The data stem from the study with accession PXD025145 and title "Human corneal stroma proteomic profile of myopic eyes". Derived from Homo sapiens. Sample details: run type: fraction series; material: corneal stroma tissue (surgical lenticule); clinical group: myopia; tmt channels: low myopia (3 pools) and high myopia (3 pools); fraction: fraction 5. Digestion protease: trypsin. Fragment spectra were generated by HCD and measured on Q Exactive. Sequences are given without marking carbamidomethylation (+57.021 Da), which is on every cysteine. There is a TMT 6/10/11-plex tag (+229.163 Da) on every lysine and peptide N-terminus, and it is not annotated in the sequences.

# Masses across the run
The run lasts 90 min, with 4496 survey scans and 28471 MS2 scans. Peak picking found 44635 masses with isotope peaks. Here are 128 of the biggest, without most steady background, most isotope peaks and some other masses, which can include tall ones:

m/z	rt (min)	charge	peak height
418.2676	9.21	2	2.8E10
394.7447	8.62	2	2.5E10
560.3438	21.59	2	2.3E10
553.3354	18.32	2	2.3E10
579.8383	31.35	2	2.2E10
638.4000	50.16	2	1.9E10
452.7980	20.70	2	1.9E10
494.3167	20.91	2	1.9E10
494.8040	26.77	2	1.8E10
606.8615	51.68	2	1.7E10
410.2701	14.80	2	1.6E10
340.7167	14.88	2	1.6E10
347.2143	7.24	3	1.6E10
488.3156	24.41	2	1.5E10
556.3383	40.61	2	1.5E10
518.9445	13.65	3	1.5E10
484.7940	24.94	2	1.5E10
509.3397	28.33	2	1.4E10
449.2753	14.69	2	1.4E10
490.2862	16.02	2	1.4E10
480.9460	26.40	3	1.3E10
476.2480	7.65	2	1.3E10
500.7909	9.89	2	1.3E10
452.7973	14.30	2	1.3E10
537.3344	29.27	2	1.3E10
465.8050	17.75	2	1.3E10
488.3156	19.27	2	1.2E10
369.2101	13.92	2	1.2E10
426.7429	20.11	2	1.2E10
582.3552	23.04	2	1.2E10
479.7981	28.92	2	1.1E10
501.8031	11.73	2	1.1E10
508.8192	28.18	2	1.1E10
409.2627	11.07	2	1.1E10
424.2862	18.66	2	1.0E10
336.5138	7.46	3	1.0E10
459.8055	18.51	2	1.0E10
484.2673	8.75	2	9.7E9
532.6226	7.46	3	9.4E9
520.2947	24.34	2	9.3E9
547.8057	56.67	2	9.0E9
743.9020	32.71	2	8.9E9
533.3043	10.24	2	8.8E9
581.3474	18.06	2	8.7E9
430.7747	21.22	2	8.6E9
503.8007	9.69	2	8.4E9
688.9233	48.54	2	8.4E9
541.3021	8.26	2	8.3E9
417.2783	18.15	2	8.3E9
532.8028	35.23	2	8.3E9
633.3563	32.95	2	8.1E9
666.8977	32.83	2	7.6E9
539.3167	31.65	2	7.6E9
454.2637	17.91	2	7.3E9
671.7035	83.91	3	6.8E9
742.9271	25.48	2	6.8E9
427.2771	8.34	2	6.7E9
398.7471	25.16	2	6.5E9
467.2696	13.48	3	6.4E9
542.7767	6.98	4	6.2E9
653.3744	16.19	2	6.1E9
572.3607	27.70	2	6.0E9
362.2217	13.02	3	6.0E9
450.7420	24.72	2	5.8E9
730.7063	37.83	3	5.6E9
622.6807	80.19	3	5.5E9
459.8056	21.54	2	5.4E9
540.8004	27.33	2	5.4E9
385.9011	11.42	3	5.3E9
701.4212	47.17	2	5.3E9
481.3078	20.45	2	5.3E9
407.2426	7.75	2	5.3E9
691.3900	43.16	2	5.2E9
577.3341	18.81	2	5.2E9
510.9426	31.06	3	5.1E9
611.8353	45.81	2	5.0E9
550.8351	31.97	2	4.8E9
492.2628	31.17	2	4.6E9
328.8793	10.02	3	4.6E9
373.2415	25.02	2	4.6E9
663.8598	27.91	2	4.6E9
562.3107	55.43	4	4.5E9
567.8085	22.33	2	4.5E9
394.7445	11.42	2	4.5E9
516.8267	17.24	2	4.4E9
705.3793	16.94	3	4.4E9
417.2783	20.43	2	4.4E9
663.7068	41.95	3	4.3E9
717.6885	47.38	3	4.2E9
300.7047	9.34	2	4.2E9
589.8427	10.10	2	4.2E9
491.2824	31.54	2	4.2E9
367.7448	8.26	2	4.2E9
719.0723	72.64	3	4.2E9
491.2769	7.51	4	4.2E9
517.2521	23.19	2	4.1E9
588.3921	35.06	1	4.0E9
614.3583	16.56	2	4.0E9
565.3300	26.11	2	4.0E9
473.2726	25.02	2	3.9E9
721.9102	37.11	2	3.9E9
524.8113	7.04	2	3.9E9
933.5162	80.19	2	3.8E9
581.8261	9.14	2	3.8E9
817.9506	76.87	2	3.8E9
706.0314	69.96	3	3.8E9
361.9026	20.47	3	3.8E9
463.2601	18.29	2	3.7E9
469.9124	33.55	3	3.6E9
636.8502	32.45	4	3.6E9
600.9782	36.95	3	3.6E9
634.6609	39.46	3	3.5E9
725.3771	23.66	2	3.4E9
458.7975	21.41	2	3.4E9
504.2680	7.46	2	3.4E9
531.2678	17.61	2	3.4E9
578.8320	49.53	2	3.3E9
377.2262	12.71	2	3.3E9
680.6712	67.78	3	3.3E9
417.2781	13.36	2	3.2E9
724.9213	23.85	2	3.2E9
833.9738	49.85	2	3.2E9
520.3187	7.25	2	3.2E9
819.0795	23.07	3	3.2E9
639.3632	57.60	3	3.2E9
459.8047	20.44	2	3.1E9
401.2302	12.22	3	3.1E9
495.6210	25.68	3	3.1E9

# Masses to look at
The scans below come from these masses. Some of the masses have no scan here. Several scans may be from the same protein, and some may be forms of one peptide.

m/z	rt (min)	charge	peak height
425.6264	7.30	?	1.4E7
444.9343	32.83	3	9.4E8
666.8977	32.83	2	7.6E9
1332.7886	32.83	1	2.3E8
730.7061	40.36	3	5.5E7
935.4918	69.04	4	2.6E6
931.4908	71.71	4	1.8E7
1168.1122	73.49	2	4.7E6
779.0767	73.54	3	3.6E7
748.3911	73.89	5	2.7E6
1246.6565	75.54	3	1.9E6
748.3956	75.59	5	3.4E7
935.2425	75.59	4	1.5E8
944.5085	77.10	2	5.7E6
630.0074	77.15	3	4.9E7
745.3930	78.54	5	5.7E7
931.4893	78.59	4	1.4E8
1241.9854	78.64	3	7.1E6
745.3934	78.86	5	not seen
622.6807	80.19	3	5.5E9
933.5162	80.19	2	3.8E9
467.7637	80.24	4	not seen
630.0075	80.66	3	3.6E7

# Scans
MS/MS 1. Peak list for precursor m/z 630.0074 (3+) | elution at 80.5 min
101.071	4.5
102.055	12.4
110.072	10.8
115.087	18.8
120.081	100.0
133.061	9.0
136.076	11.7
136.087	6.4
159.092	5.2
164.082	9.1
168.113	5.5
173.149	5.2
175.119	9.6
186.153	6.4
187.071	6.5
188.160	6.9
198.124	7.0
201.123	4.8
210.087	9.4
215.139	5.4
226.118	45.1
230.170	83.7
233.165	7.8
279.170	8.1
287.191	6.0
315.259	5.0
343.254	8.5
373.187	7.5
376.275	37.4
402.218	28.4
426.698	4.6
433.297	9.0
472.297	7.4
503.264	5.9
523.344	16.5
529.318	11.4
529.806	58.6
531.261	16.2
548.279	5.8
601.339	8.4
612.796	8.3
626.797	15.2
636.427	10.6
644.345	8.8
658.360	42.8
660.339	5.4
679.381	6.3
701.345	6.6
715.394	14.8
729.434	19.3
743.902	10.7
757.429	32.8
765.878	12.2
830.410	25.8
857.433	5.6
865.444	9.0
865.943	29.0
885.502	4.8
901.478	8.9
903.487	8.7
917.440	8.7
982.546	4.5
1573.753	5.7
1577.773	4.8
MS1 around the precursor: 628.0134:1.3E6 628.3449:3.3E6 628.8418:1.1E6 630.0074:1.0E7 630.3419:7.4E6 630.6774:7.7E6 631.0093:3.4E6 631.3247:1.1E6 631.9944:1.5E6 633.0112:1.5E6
Proposed peptide: unidentified

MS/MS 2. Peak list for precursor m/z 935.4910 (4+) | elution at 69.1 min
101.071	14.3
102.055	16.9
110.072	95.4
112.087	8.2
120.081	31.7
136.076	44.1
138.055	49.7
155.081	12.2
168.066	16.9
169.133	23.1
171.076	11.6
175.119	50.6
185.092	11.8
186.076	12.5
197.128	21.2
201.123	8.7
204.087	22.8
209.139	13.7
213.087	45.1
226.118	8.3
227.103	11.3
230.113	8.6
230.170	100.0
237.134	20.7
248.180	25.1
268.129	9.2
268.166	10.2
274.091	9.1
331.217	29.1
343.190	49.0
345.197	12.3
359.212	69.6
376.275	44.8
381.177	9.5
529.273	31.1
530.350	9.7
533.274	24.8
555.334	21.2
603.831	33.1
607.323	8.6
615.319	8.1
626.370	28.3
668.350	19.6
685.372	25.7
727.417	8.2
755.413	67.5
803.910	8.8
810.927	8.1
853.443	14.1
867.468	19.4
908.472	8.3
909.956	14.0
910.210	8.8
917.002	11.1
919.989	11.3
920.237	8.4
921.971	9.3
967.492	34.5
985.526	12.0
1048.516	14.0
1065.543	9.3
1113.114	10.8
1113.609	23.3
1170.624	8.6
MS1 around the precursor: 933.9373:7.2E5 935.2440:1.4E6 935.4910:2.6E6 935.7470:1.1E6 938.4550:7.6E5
Proposed peptide: EPVAEPDIM(ox)ATN(deam)GVVHVITNVLQPPAN(deam)RPQER - 0.70 or EPVAEPDIM(ox)ATNGVVHVITNVLQPPAN(deam)RPQER isolated at M+1 - 0.10 or none of these - 0.20
A deamidated peptide is hard to tell from a heavier isotope of the unmodified one.
Protein: Transforming growth factor-beta-induced protein ig-h3 (TGFBI, Q15582)
Fragment matches, assuming the first:
| m/z | ion |
|---|---|
| 230.170 | intact tag |
| 110.072 | imm(H) |
| 359.212 | b1 |
| 755.413 | b5 |
| 175.119 | y1 |
| 343.190 | y5^2+ |
| 213.087 | PD internal |
| 967.492 | b7 |
| 529.273 | y4 |
| 331.217 | a1 |
| 626.370 | b4 |
| 685.372 | y5 |
| 533.274 | y9^2+ |
| 1113.609 | y20^2+ 13C |
| 169.133 | PV-CO internal |
| 555.334 | b3 |
| 197.128 | PV internal |
| 237.134 | VH internal |
| 668.350 | y5-NH3 |
| 867.468 | y15^2+ |
| 102.055 | imm(E) |
| 101.071 | imm(Q) |
| 1048.516 | y9-NH3 |
| 209.139 | VH-CO internal |
| 985.526 | y17^2+ |
| 185.092 | PD-CO internal |
| 227.103 | EP internal |
| 917.002 | y16^2+ |
| 1113.114 | y20^2+ |
| 268.166 | PVA internal |
| 381.177 | PPAN(deam) internal |
| 1065.543 | y9 |
| 1170.624 | y21^2+ |
| 226.118 | QP internal |
| 727.417 | a5 |
| 112.087 | imm(R-NH3) |
| 810.927 | y14^2+ |

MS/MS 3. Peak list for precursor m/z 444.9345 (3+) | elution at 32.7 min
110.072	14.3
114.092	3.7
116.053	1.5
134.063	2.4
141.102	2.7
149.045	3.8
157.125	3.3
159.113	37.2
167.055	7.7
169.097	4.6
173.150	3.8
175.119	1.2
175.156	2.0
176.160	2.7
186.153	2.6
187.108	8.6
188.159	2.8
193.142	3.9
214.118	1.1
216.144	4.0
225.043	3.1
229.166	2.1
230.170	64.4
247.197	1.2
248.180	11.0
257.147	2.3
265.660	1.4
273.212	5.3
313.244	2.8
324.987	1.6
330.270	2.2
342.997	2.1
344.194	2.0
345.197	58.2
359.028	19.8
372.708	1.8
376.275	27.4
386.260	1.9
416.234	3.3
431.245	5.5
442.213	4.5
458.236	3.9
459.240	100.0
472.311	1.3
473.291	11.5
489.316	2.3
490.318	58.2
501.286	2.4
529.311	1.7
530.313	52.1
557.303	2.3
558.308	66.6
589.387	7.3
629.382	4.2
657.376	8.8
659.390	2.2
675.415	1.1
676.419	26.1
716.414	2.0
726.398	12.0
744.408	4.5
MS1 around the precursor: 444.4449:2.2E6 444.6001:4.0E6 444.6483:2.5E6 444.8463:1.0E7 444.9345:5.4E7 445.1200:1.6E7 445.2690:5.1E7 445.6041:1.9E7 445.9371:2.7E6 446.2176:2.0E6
Proposed peptide: N(deam)NVVSVNK - 0.98
Protein: Transforming growth factor-beta-induced protein ig-h3 (TGFBI, Q15582)
Fragment matches:
| m/z | ion |
|---|---|
| 459.240 | b2 |
| 558.308 | b3 |
| 230.170 | intact tag |
| 345.197 | b1 |
| 490.318 | y2 |
| 530.313 | a3 |
| 159.113 | VS-CO internal |
| 376.275 | y1 |
| 676.419 | y4 |
| 726.398 | b5-H2O |
| 473.291 | y2-NH3 |
| 657.376 | b4 |
| 187.108 | VS internal |
| 589.387 | y3 |
| 431.245 | a2 |
| 169.097 | VS-H2O internal |
| 442.213 | b2-NH3 |
| 744.408 | b5 |
| 629.382 | a4 |
| 659.390 | y4-NH3 |
| 716.414 | a5 |
| 472.311 | y2-H2O |
| 214.118 | NV internal |

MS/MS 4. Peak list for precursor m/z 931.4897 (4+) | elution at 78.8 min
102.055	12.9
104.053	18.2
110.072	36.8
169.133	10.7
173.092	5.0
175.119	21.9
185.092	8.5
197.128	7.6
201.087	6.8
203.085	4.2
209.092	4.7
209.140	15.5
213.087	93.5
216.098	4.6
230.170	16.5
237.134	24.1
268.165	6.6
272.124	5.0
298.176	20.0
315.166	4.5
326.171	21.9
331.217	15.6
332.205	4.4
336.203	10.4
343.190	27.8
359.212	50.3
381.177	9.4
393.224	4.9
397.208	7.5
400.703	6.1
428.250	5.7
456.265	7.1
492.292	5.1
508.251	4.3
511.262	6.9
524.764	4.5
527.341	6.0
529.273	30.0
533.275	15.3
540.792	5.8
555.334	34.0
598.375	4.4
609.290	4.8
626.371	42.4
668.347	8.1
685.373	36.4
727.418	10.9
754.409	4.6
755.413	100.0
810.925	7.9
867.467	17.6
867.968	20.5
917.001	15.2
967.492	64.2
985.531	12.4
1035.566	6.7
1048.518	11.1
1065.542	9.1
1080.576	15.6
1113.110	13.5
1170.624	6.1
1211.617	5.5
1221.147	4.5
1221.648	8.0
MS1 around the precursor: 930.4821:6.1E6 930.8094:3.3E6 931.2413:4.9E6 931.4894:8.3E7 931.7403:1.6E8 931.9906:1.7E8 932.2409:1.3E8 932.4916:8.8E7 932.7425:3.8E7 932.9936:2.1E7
Proposed peptide: EPVAEPDIMATN(deam)GVVHVITNVLQPPAN(deam)RPQER - 0.98
Protein: Transforming growth factor-beta-induced protein ig-h3 (TGFBI, Q15582)
Fragment matches:
| m/z | ion |
|---|---|
| 755.413 | b5 |
| 213.087 | PD internal |
| 967.492 | b7 |
| 359.212 | b1 |
| 626.371 | b4 |
| 110.072 | imm(H) |
| 685.373 | y5 |
| 555.334 | b3 |
| 529.273 | y4 |
| 343.190 | y5^2+ |
| 237.134 | VH internal |
| 175.119 | y1 |
| 326.171 | PDI internal |
| 867.968 | y15^2+ 13C |
| 104.053 | imm(M) |
| 867.467 | y15^2+ |
| 230.170 | intact tag |
| 1080.576 | b8 |
| 331.217 | a1 |
| 209.140 | VH-CO internal |
| 533.275 | y9^2+ |
| 917.001 | y16^2+ |
| 1113.110 | y20^2+ |
| 102.055 | imm(E) |
| 985.531 | y17^2+ |
| 1048.518 | y9-NH3 |
| 727.418 | a5 |
| 169.133 | PV-CO internal |
| 336.203 | VVH internal |
| 381.177 | PPAN(deam) internal |
| 1065.542 | y9 |
| 185.092 | PD-CO internal |
| 668.347 | y5-NH3 |
| 1221.648 | y22^2+ 13C |
| 810.925 | y14^2+ |
| 197.128 | PV internal |
| 397.208 | PVAE internal |
| 456.265 | b2 |
| 511.262 | y4-H2O |
| 201.087 | AE internal |
| 268.165 | PVA internal |
| 1170.624 | y21^2+ |
| 400.703 | y6^2+ |
| 527.341 | a3 |
| 428.250 | VITN internal |
| 1211.617 | b9 |
| 272.124 | N(deam)GV internal |
| 173.092 | AT internal |
| 393.224 | GVVH internal |
| 609.290 | PVAEPD internal |
| 216.098 | TN internal |
| 315.166 | TNV internal |
| 524.764 | y9-NH3^2+ |
| 1221.147 | y22^2+ |
| 598.375 | a4 |
| 203.085 | MA internal |

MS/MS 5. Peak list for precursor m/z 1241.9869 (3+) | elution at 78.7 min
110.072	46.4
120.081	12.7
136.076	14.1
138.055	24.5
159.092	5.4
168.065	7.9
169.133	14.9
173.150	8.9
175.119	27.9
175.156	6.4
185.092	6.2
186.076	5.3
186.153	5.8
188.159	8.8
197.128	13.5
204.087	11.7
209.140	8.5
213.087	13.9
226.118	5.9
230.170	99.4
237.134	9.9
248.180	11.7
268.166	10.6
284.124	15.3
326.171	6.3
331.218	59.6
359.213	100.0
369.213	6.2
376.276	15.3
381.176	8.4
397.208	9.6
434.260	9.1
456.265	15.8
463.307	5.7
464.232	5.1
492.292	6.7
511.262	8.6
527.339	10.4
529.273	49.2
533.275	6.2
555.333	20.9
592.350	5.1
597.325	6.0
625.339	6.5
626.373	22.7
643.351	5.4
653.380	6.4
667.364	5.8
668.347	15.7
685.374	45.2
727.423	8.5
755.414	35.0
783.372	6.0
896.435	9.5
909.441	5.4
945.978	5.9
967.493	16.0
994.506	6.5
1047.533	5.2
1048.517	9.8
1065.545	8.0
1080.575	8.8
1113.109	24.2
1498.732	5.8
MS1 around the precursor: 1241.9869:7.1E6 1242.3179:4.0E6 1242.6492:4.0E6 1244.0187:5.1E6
Proposed peptide: EPVAEPDIMATNGVVHVITNVLQPPAN(deam)RPQER isolated at M+2 - 0.90
Protein: Transforming growth factor-beta-induced protein ig-h3 (TGFBI, Q15582)
Fragment matches:
| m/z | ion |
|---|---|
| 359.213 | b1 |
| 230.170 | intact tag |
| 331.218 | a1 |
| 529.273 | y4 |
| 110.072 | imm(H) |
| 685.374 | y5 |
| 755.414 | b5 |
| 175.119 | y1 |
| 1113.109 | y20^2+ |
| 626.373 | b4 |
| 555.333 | b3 |
| 967.493 | b7 |
| 456.265 | b2 |
| 668.347 | y5-NH3 |
| 284.124 | PAN(deam) internal |
| 169.133 | PV-CO internal |
| 213.087 | PD internal |
| 197.128 | PV internal |
| 268.166 | PVA internal |
| 527.339 | a3 |
| 237.134 | VH internal |
| 1048.517 | y9-NH3 |
| 397.208 | PVAE internal |
| 1080.575 | b8 |
| 511.262 | y4-H2O |
| 209.140 | VH-CO internal |
| 727.423 | a5 |
| 381.176 | PPAN(deam) internal |
| 1065.545 | y9 |
| 326.171 | PDI internal |
| 185.092 | PD-CO internal |
| 533.275 | y9^2+ |
| 783.372 | y6-NH3 |
| 226.118 | QP internal |
| 667.364 | y5-H2O |
| 1047.533 | y9-H2O |

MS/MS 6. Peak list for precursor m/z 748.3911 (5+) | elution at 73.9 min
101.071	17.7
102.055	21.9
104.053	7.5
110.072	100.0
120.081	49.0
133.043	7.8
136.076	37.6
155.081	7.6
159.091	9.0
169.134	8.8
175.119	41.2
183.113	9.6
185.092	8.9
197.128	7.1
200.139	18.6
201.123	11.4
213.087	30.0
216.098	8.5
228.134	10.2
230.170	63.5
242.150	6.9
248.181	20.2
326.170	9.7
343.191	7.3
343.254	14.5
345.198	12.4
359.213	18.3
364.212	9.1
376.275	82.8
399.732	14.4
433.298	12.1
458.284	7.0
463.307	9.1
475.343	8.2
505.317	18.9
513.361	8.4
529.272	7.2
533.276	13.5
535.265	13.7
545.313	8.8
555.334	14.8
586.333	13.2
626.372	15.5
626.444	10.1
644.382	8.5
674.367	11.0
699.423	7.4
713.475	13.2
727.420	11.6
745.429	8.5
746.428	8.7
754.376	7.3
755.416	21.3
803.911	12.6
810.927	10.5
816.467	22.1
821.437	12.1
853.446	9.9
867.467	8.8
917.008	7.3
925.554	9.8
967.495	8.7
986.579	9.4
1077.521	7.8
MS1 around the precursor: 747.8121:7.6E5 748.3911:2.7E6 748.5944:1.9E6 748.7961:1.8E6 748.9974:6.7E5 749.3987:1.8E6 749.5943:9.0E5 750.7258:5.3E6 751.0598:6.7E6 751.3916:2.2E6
Compared with scan 4, the neutral mass is about 14.99 Da heavier. Recurring here: that scan's b7, y1, y4, y5^2+, y9^2+, y14^2+, y15^2+ and y16^2+.
Proposed peptide: EPVAEPDIM(ox)ATNGVVHVITNVLQPPAN(deam)RPQER - 0.75 or EPVAEPDIMATNGVVH(ox)VITNVLQPPAN(deam)RPQER - 0.10 or none of these - 0.15
Positional isomers that this scan does not fully resolve.
Protein: Transforming growth factor-beta-induced protein ig-h3 (TGFBI, Q15582)
Fragment matches, assuming the first:
| m/z | ion |
|---|---|
| 110.072 | imm(H) |
| 230.170 | intact tag |
| 175.119 | y1 |
| 102.055 | imm(E) |
| 755.416 | b5 |
| 359.213 | b1 |
| 101.071 | imm(Q) |
| 626.372 | b4 |
| 555.334 | b3 |
| 533.276 | y9^2+ |
| 727.420 | a5 |
| 810.927 | y14^2+ |
| 326.170 | PDI internal |
| 867.467 | y15^2+ |
| 967.495 | b7 |
| 104.053 | imm(M) |
| 917.008 | y16^2+ |
| 343.191 | y5^2+ |
| 529.272 | y4 |

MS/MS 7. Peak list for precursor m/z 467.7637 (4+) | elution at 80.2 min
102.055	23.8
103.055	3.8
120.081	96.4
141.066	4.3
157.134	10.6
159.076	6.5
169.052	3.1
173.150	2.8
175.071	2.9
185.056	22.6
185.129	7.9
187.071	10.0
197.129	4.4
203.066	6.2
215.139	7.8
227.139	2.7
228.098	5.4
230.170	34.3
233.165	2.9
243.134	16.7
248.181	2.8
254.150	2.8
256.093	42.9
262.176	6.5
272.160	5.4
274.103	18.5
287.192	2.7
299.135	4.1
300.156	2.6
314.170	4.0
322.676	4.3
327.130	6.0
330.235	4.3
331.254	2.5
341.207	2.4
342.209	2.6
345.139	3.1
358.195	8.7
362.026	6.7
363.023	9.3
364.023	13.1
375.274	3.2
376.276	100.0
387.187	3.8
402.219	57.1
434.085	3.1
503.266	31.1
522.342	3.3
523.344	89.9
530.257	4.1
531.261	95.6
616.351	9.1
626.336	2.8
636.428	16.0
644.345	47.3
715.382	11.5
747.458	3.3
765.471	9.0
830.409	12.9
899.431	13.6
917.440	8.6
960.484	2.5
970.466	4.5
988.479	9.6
Proposed peptide: GDELADSALEIFK isolated at M+2 - 0.99
Protein: Transforming growth factor-beta-induced protein ig-h3 (TGFBI, Q15582)
Fragment matches:
| m/z | ion |
|---|---|
| 376.276 | y1 |
| 120.081 | imm(F) |
| 531.261 | b3 |
| 523.344 | y2 |
| 402.219 | b2 |
| 644.345 | b4 |
| 256.093 | ADS-H2O internal |
| 230.170 | intact tag |
| 503.266 | a3 |
| 102.055 | imm(E) |
| 185.056 | DS-H2O internal |
| 274.103 | ADS internal |
| 243.134 | EL internal |
| 636.428 | y3 |
| 899.431 | b7-H2O |
| 830.409 | b6 |
| 715.382 | b5 |
| 157.134 | LA-CO internal |
| 187.071 | AD internal |
| 988.479 | b8 |
| 616.351 | a4 |
| 765.471 | y4 |
| 917.440 | b7 |
| 185.129 | LA internal |
| 215.139 | EL-CO internal |
| 262.176 | y2^2+ |
| 159.076 | SA internal |
| 203.066 | DS internal |
| 272.160 | SAL internal |
| 970.466 | b8-H2O |
| 141.066 | SA-H2O internal |
| 314.170 | ELA internal |
| 387.187 | LADS internal |
| 747.458 | y4-H2O |
| 345.139 | ADSA internal |
| 175.071 | DS-CO internal |
| 254.150 | SAL-H2O internal |
| 626.336 | b4-H2O |
| 287.192 | b1 |
| 300.156 | LAD internal |
| 960.484 | a8 |

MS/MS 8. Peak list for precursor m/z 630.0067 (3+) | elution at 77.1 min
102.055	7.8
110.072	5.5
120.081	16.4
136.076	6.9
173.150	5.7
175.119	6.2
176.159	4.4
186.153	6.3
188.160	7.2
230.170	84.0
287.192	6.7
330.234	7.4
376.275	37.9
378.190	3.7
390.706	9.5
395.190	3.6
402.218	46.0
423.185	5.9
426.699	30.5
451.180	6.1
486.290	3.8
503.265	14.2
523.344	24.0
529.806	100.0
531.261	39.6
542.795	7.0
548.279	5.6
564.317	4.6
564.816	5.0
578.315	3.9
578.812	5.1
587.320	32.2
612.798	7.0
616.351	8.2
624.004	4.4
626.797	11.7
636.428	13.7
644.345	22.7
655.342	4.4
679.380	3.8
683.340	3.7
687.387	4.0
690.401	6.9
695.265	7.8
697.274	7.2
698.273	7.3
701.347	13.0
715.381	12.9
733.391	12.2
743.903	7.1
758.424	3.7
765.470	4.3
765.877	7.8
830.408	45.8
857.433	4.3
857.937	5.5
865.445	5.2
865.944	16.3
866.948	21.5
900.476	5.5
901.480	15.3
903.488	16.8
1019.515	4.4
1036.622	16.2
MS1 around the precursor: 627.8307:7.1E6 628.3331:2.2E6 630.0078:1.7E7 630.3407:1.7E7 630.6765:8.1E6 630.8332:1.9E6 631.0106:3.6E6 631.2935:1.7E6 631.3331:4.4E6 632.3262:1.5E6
Proposed peptide: unidentified

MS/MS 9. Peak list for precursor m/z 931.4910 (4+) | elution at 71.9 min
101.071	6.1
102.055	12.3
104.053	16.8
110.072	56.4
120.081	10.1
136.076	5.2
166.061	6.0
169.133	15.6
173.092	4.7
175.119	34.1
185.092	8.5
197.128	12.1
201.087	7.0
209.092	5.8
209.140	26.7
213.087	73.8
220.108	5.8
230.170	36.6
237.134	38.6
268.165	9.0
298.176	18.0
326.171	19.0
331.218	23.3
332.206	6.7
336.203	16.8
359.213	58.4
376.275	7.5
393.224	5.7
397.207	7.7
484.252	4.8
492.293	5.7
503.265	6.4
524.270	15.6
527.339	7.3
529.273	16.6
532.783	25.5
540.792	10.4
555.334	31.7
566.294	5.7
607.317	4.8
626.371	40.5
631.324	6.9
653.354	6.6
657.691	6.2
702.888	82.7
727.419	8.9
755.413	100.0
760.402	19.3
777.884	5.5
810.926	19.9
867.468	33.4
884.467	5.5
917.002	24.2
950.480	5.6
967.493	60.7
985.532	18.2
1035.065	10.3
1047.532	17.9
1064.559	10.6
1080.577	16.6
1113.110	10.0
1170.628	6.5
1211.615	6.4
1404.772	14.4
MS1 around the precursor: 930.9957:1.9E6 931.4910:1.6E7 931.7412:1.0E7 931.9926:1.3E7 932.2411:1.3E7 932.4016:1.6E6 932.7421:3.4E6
The same precursor as scan 4, but 7 min earlier. A modification may sit on another residue here, which would move the fragments between the two sites. Recurring here: scan 4's y1, y4, y14^2+, y15^2+, y16^2+, y17^2+, y20^2+ and y21^2+.
Proposed peptide: EPVAEPDIMATN(deam)GVVHVITN(deam)VLQPPANRPQER - 0.85 or EPVAEPDIMATNGVVHVITN(deam)VLQPPANRPQER isolated at M+1 - 0.10
A deamidated peptide is hard to tell from a heavier isotope of the unmodified one.
Protein: Transforming growth factor-beta-induced protein ig-h3 (TGFBI, Q15582)
Fragment matches, assuming the first:
| m/z | ion |
|---|---|
| 755.413 | b5 |
| 702.888 | y12^2+ |
| 213.087 | PD internal |
| 967.493 | b7 |
| 359.213 | b1 |
| 110.072 | imm(H) |
| 626.371 | b4 |
| 237.134 | VH internal |
| 230.170 | intact tag |
| 175.119 | y1 |
| 867.468 | y15^2+ |
| 555.334 | b3 |
| 209.140 | VH-CO internal |
| 532.783 | y9^2+ |
| 917.002 | y16^2+ |
| 331.218 | a1 |
| 810.926 | y14^2+ |
| 760.402 | y13^2+ |
| 326.171 | PDI internal |
| 985.532 | y17^2+ |
| 1047.532 | y9-NH3 |
| 104.053 | imm(M) |
| 336.203 | VVH internal |
| 529.273 | y4 |
| 1080.577 | b8 |
| 169.133 | PV-CO internal |
| 524.270 | y9-NH3^2+ |
| 1404.772 | y12 |
| 102.055 | imm(E) |
| 197.128 | PV internal |
| 1064.559 | y9 |
| 1035.065 | y18^2+ |
| 1113.110 | y20^2+ |
| 268.165 | PVA internal |
| 727.419 | a5 |
| 185.092 | PD-CO internal |
| 397.207 | PVAE internal |
| 527.339 | a3 |
| 201.087 | AE internal |
| 653.354 | y11^2+ |
| 1170.628 | y21^2+ |
| 1211.615 | b9 |
| 101.071 | imm(Q) |
| 393.224 | GVVH internal |
| 950.480 | y8-NH3 |
| 484.252 | y8^2+ |
| 173.092 | AT internal |

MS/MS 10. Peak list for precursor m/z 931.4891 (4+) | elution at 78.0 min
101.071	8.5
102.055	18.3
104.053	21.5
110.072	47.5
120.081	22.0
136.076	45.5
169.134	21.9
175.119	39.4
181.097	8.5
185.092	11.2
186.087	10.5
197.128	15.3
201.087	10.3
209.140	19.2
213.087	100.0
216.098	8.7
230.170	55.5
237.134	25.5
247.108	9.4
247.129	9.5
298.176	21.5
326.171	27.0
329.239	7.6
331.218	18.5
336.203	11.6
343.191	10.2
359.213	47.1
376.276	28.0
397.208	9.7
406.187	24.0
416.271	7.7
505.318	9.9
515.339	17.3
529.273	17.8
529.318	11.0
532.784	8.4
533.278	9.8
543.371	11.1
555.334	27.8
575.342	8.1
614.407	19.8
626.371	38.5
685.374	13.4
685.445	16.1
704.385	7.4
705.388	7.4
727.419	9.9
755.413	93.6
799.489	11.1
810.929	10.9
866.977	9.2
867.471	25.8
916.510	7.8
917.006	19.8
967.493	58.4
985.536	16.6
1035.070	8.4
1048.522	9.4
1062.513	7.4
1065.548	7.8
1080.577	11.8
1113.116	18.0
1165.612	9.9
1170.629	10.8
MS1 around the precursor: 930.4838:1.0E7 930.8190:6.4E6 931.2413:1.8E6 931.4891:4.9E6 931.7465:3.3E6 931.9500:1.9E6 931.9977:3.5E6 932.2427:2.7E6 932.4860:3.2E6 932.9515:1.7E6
Same precursor as scan 4. The peaks in common include that scan's y9, y9^2+, y14^2+, y15^2+, y16^2+, y17^2+, y20^2+ and y21^2+.
Proposed peptide: EPVAEPDIMATN(deam)GVVHVITNVLQPPAN(deam)RPQER - 0.99
Protein: Transforming growth factor-beta-induced protein ig-h3 (TGFBI, Q15582)
Fragment matches:
| m/z | ion |
|---|---|
| 213.087 | PD internal |
| 755.413 | b5 |
| 967.493 | b7 |
| 230.170 | intact tag |
| 110.072 | imm(H) |
| 359.213 | b1 |
| 175.119 | y1 |
| 626.371 | b4 |
| 555.334 | b3 |
| 326.171 | PDI internal |
| 867.471 | y15^2+ |
| 237.134 | VH internal |
| 169.134 | PV-CO internal |
| 104.053 | imm(M) |
| 917.006 | y16^2+ |
| 209.140 | VH-CO internal |
| 331.218 | a1 |
| 102.055 | imm(E) |
| 1113.116 | y20^2+ |
| 529.273 | y4 |
| 985.536 | y17^2+ |
| 197.128 | PV internal |
| 685.374 | y5 |
| 1080.577 | b8 |
| 336.203 | VVH internal |
| 185.092 | PD-CO internal |
| 810.929 | y14^2+ |
| 1170.629 | y21^2+ |
| 201.087 | AE internal |
| 343.191 | y5^2+ |
| 727.419 | a5 |
| 533.278 | y9^2+ |
| 397.208 | PVAE internal |
| 1048.522 | y9-NH3 |
| 216.098 | TN internal |
| 101.071 | imm(Q) |
| 1035.070 | y18^2+ |
| 1065.548 | y9 |

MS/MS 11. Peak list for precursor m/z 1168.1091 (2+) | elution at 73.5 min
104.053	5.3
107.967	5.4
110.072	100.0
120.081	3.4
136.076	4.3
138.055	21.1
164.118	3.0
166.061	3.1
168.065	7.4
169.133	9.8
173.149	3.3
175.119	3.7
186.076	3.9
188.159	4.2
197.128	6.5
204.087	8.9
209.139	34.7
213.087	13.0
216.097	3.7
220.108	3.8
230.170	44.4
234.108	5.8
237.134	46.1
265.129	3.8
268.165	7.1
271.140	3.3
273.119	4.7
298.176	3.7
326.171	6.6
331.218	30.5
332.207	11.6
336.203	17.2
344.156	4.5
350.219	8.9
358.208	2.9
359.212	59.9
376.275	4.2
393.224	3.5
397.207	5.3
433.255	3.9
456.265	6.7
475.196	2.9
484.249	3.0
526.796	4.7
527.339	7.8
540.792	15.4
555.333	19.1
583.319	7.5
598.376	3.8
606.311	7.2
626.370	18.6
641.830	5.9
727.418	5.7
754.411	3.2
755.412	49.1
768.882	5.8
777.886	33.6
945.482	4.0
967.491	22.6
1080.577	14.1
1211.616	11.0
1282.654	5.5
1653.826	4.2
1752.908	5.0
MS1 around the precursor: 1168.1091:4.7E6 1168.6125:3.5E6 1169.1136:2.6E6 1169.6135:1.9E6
Relative to scan 10, this peptide measures about 1387.72 Da lighter. Recurring here: that scan's b1, b3, b4, b5, b7 and b8.
Proposed peptide: EPVAEPDIMATNGVVHVITN - 0.99
Protein: Transforming growth factor-beta-induced protein ig-h3 (TGFBI, Q15582)
Fragment matches:
| m/z | ion |
|---|---|
| 110.072 | imm(H) |
| 359.212 | b1 |
| 755.412 | b5 |
| 237.134 | VH internal |
| 230.170 | intact tag |
| 209.139 | VH-CO internal |
| 331.218 | a1 |
| 967.491 | b7 |
| 555.333 | b3 |
| 626.370 | b4 |
| 336.203 | VVH internal |
| 1080.577 | b8 |
| 213.087 | PD internal |
| 1211.616 | b9 |
| 169.133 | PV-CO internal |
| 350.219 | HVI internal |
| 527.339 | a3 |
| 583.319 | y5 |
| 268.165 | PVA internal |
| 456.265 | b2 |
| 326.171 | PDI internal |
| 197.128 | PV internal |
| 234.108 | y2 |
| 727.418 | a5 |
| 1282.654 | b10 |
| 397.207 | PVAE internal |
| 104.053 | imm(M) |
| 1752.908 | b15 |
| 273.119 | TNG internal |
| 344.156 | ATNG internal |
| 1653.826 | b14 |
| 945.482 | b16^2+ |
| 598.376 | a4 |
| 216.097 | y2-H2O |
| 393.224 | GVVH internal |
| 271.140 | NGV internal |

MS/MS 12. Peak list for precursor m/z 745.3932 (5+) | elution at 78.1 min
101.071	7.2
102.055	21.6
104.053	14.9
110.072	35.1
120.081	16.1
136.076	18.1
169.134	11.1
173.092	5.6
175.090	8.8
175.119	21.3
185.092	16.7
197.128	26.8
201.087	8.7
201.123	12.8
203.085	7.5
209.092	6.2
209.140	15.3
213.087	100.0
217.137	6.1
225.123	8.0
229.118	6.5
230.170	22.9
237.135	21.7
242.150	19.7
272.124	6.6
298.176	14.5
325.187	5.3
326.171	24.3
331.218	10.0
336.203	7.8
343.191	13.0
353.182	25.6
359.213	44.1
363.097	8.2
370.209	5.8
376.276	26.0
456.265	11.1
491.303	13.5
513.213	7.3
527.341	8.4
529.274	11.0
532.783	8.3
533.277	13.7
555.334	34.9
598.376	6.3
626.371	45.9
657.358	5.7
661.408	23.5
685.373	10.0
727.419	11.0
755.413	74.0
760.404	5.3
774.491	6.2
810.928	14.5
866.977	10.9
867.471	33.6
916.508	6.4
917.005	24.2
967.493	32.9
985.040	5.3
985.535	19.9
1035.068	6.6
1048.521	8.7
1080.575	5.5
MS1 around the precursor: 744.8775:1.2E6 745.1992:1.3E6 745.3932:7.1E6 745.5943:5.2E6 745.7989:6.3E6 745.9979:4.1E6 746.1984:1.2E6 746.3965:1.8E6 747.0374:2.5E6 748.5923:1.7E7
The same neutral mass as scan 4, in a different charge state. The peaks in common include that scan's y4, y5, y5^2+, y9^2+, y14^2+, y15^2+, y16^2+ and y17^2+.
Proposed peptide: EPVAEPDIMATN(deam)GVVHVITNVLQPPAN(deam)RPQER - 0.99
Protein: Transforming growth factor-beta-induced protein ig-h3 (TGFBI, Q15582)
Fragment matches:
| m/z | ion |
|---|---|
| 213.087 | PD internal |
| 755.413 | b5 |
| 626.371 | b4 |
| 359.213 | b1 |
| 110.072 | imm(H) |
| 555.334 | b3 |
| 867.471 | y15^2+ |
| 967.493 | b7 |
| 197.128 | PV internal |
| 326.171 | PDI internal |
| 917.005 | y16^2+ |
| 230.170 | intact tag |
| 237.135 | VH internal |
| 102.055 | imm(E) |
| 175.119 | y1 |
| 985.535 | y17^2+ |
| 242.150 | LQ internal |
| 185.092 | PD-CO internal |
| 209.140 | VH-CO internal |
| 104.053 | imm(M) |
| 810.928 | y14^2+ |
| 533.277 | y9^2+ |
| 343.191 | y5^2+ |
| 201.123 | DI-CO internal |
| 169.134 | PV-CO internal |
| 456.265 | b2 |
| 529.274 | y4 |
| 727.419 | a5 |
| 331.218 | a1 |
| 685.373 | y5 |
| 175.090 | MA-CO internal |
| 201.087 | AE internal |
| 1048.521 | y9-NH3 |
| 527.341 | a3 |
| 336.203 | VVH internal |
| 203.085 | MA internal |
| 101.071 | imm(Q) |
| 272.124 | N(deam)GV internal |
| 1035.068 | y18^2+ |
| 229.118 | DI internal |
| 598.376 | a4 |
| 657.358 | y17^3+ |
| 173.092 | AT internal |
| 1080.575 | b8 |
| 760.404 | y13^2+ |

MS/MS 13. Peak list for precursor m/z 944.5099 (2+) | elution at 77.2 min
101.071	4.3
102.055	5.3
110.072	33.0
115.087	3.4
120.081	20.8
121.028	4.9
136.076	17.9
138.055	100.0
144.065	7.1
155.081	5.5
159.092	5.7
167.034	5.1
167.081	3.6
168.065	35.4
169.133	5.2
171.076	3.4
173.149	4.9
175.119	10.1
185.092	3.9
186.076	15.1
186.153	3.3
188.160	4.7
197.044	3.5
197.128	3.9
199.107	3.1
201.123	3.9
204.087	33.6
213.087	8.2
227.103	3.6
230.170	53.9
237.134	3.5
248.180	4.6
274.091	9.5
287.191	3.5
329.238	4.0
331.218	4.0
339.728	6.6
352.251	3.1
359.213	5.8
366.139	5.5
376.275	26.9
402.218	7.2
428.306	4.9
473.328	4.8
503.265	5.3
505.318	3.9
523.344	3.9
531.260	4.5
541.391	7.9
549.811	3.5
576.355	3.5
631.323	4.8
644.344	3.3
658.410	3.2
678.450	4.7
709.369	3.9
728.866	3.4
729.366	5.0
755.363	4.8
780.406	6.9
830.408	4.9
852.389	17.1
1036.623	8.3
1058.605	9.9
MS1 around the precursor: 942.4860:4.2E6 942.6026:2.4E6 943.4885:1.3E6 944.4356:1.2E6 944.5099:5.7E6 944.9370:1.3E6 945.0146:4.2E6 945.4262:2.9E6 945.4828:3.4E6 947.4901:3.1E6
Proposed peptide: GDELADSALEIFK + a sodium ion in place of a proton (+21.982 Da) (site open) - 0.55 or none of these - 0.45
Protein: Transforming growth factor-beta-induced protein ig-h3 (TGFBI, Q15582), if the peptide is right
Fragment matches:
| m/z | ion |
|---|---|
| 230.170 | intact tag |
| 376.275 | y1 |
| 120.081 | imm(F) |
| 852.389 | b6 |
| 1036.623 | y7 |
| 402.218 | b2 |
| 102.055 | imm(E) |
| 503.265 | a3 |
| 531.260 | b3 |
| 523.344 | y2 |
| 287.191 | b1 |
| 644.344 | b4 |

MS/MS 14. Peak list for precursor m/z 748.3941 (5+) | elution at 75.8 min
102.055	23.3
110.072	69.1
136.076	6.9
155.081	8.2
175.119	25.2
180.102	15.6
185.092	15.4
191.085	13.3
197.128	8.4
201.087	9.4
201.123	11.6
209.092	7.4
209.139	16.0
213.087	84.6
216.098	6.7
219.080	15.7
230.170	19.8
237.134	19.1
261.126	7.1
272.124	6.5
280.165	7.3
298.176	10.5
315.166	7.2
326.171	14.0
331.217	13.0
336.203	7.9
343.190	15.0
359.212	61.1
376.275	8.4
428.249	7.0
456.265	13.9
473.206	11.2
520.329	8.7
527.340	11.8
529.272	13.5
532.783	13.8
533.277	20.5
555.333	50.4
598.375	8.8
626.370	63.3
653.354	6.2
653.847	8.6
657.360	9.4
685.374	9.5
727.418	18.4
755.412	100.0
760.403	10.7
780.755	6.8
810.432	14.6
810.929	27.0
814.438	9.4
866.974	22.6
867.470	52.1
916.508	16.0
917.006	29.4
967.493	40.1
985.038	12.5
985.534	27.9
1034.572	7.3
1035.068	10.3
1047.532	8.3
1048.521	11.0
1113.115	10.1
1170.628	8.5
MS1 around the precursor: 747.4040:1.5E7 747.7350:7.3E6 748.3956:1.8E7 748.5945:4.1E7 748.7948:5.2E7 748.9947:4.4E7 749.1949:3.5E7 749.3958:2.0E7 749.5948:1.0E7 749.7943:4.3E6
Against scan 9, this peptide measures about 15.00 Da heavier. The peaks in common include scan 9's y4, y13^2+, y14^2+, y15^2+, y16^2+, y17^2+, y18^2+ and y20^2+.
Proposed peptide: EPVAEPDIM(ox)ATNGVVHVITNVLQPPAN(deam)RPQER - 0.98
Protein: Transforming growth factor-beta-induced protein ig-h3 (TGFBI, Q15582)
Fragment matches:
| m/z | ion |
|---|---|
| 755.412 | b5 |
| 213.087 | PD internal |
| 110.072 | imm(H) |
| 626.370 | b4 |
| 359.212 | b1 |
| 867.470 | y15^2+ |
| 555.333 | b3 |
| 967.493 | b7 |
| 917.006 | y16^2+ |
| 985.534 | y17^2+ |
| 810.929 | y14^2+ |
| 175.119 | y1 |
| 102.055 | imm(E) |
| 533.277 | y9^2+ |
| 230.170 | intact tag |
| 237.134 | VH internal |
| 727.418 | a5 |
| 209.139 | VH-CO internal |
| 219.080 | M(ox)A internal |
| 185.092 | PD-CO internal |
| 343.190 | y5^2+ |
| 326.171 | PDI internal |
| 456.265 | b2 |
| 529.272 | y4 |
| 191.085 | M(ox)A-CO internal |
| 331.217 | a1 |
| 527.340 | a3 |
| 473.206 | PDIM(ox) internal |
| 1048.521 | y9-NH3 |
| 760.403 | y13^2+ |
| 1035.068 | y18^2+ |
| 1113.115 | y20^2+ |
| 685.374 | y5 |
| 657.360 | y17^3+ |
| 201.087 | AE internal |
| 598.375 | a4 |
| 653.847 | y11^2+ |
| 197.128 | PV internal |
| 1047.532 | y9-H2O |
| 336.203 | VVH internal |
| 315.166 | TNV internal |
| 261.126 | IM(ox) internal |
| 428.249 | VITN internal |
| 216.098 | TN internal |

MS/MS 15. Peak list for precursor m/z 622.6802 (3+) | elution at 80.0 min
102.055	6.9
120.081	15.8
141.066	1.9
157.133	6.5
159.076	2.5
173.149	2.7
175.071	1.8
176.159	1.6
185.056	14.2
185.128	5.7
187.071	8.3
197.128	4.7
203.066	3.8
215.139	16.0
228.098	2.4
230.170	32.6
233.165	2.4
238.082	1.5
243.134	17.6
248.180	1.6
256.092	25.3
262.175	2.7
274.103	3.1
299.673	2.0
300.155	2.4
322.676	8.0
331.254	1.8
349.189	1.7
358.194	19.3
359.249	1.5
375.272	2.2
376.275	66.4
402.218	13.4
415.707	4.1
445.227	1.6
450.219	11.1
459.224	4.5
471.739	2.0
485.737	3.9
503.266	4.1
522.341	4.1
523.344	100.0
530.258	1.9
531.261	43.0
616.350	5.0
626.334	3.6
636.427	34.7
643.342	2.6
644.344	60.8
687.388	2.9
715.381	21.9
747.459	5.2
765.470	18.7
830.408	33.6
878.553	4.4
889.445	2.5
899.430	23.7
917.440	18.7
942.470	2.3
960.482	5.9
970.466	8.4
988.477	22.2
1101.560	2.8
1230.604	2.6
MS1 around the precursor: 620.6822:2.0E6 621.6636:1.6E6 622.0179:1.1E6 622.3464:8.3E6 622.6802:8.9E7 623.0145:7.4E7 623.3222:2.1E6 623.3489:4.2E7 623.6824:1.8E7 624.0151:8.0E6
Proposed peptide: GDELADSALEIFK - 0.99
Protein: Transforming growth factor-beta-induced protein ig-h3 (TGFBI, Q15582)
Fragment matches:
| m/z | ion |
|---|---|
| 523.344 | y2 |
| 376.275 | y1 |
| 644.344 | b4 |
| 531.261 | b3 |
| 636.427 | y3 |
| 830.408 | b6 |
| 230.170 | intact tag |
| 256.092 | ADS-H2O internal |
| 899.430 | b7-H2O |
| 988.477 | b8 |
| 715.381 | b5 |
| 917.440 | b7 |
| 765.470 | y4 |
| 243.134 | EL internal |
| 215.139 | EL-CO internal |
| 120.081 | imm(F) |
| 185.056 | DS-H2O internal |
| 402.218 | b2 |
| 970.466 | b8-H2O |
| 187.071 | AD internal |
| 102.055 | imm(E) |
| 157.133 | LA-CO internal |
| 960.482 | a8 |
| 185.128 | LA internal |
| 747.459 | y4-H2O |
| 616.350 | a4 |
| 878.553 | y5 |
| 503.266 | a3 |
| 203.066 | DS internal |
| 626.334 | b4-H2O |
| 274.103 | ADS internal |
| 687.388 | a5 |
| 1101.560 | b9 |
| 262.175 | y2^2+ |
| 1230.604 | b10 |
| 159.076 | SA internal |
| 889.445 | a7 |
| 300.155 | LAD internal |
| 141.066 | SA-H2O internal |
| 175.071 | DS-CO internal |
| 359.249 | y1-NH3 |

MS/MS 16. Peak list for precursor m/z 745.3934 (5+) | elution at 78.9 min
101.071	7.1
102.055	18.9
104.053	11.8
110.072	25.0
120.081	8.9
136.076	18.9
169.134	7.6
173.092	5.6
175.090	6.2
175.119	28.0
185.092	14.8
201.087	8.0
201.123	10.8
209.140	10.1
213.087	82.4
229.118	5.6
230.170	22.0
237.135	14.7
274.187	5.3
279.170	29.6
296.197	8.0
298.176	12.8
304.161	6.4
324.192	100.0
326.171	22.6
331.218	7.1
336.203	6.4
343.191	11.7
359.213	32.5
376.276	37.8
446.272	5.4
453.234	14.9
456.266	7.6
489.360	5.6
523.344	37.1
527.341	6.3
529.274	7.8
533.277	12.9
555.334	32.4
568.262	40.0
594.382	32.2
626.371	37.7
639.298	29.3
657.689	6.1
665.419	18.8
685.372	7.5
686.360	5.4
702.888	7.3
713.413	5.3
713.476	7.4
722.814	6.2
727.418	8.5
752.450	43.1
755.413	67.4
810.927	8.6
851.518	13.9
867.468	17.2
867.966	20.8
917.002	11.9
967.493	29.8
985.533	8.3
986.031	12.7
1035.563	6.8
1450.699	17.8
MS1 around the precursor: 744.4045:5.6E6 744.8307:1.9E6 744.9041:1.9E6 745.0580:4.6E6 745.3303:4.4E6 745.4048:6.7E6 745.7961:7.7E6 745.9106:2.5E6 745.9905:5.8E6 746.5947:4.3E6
Same neutral mass as scan 4, at another charge and at about the same time. Shared peaks include scan 4's y4, y5, y5^2+, y9^2+, y14^2+, y15^2+, y16^2+ and y17^2+.
Proposed peptide: EPVAEPDIMATN(deam)GVVHVITNVLQPPAN(deam)RPQER - 0.90
Protein: Transforming growth factor-beta-induced protein ig-h3 (TGFBI, Q15582)
Fragment matches:
| m/z | ion |
|---|---|
| 755.413 | b5 |
| 626.371 | b4 |
| 359.213 | b1 |
| 555.334 | b3 |
| 967.493 | b7 |
| 175.119 | y1 |
| 110.072 | imm(H) |
| 326.171 | PDI internal |
| 230.170 | intact tag |
| 867.966 | y15^2+ 13C |
| 102.055 | imm(E) |
| 867.468 | y15^2+ |
| 533.277 | y9^2+ |
| 986.031 | y17^2+ 13C |
| 917.002 | y16^2+ |
| 104.053 | imm(M) |
| 343.191 | y5^2+ |
| 810.927 | y14^2+ |
| 727.418 | a5 |
| 985.533 | y17^2+ |
| 529.274 | y4 |
| 456.266 | b2 |
| 685.372 | y5 |
| 331.218 | a1 |
| 101.071 | imm(Q) |
| 336.203 | VVH internal |
| 304.161 | y2 |
| 527.341 | a3 |

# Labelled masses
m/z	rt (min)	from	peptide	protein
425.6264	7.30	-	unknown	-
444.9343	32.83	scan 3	N(deam)NVVSVNK	TGFBI
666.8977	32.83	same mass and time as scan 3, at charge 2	N(deam)NVVSVNK	TGFBI
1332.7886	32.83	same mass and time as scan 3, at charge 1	N(deam)NVVSVNK	TGFBI
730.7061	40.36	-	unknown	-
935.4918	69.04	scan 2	EPVAEPDIM(ox)ATN(deam)GVVHVITNVLQPPAN(deam)RPQER (uncertain)	TGFBI
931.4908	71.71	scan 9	EPVAEPDIMATN(deam)GVVHVITN(deam)VLQPPANRPQER	TGFBI
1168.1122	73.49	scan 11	EPVAEPDIMATNGVVHVITN	TGFBI
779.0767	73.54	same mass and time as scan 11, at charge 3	EPVAEPDIMATNGVVHVITN	TGFBI
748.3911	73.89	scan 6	EPVAEPDIM(ox)ATNGVVHVITNVLQPPAN(deam)RPQER (site uncertain)	TGFBI
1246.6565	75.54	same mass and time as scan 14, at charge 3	EPVAEPDIM(ox)ATNGVVHVITNVLQPPAN(deam)RPQER	TGFBI
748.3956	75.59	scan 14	EPVAEPDIM(ox)ATNGVVHVITNVLQPPAN(deam)RPQER	TGFBI
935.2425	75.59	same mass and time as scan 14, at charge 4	EPVAEPDIM(ox)ATNGVVHVITNVLQPPAN(deam)RPQER	TGFBI
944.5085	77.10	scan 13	GDELADSALEIFK, carrying a sodium ion in place of a proton (+21.982 Da) at an undetermined site (uncertain)	TGFBI, if the peptide is right
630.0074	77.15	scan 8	unknown	-
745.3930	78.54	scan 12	EPVAEPDIMATN(deam)GVVHVITNVLQPPAN(deam)RPQER	TGFBI
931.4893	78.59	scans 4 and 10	EPVAEPDIMATN(deam)GVVHVITNVLQPPAN(deam)RPQER	TGFBI
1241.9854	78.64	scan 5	EPVAEPDIMATNGVVHVITNVLQPPAN(deam)RPQER isolated at M+2	TGFBI
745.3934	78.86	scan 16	EPVAEPDIMATN(deam)GVVHVITNVLQPPAN(deam)RPQER	TGFBI
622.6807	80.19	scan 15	GDELADSALEIFK	TGFBI
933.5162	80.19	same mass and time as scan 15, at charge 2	GDELADSALEIFK	TGFBI
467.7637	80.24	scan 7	GDELADSALEIFK isolated at M+2	TGFBI
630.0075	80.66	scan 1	unknown	-

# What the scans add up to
- Scans 2, 3, 4, 5, 6, 7, 9, 10, 11, 12, 14, 15 and 16: 4 peptides of Transforming growth factor-beta-induced protein ig-h3 (TGFBI, Q15582). These scans cover residues 603-655 of its 683 residues. Scan 13 may belong here too.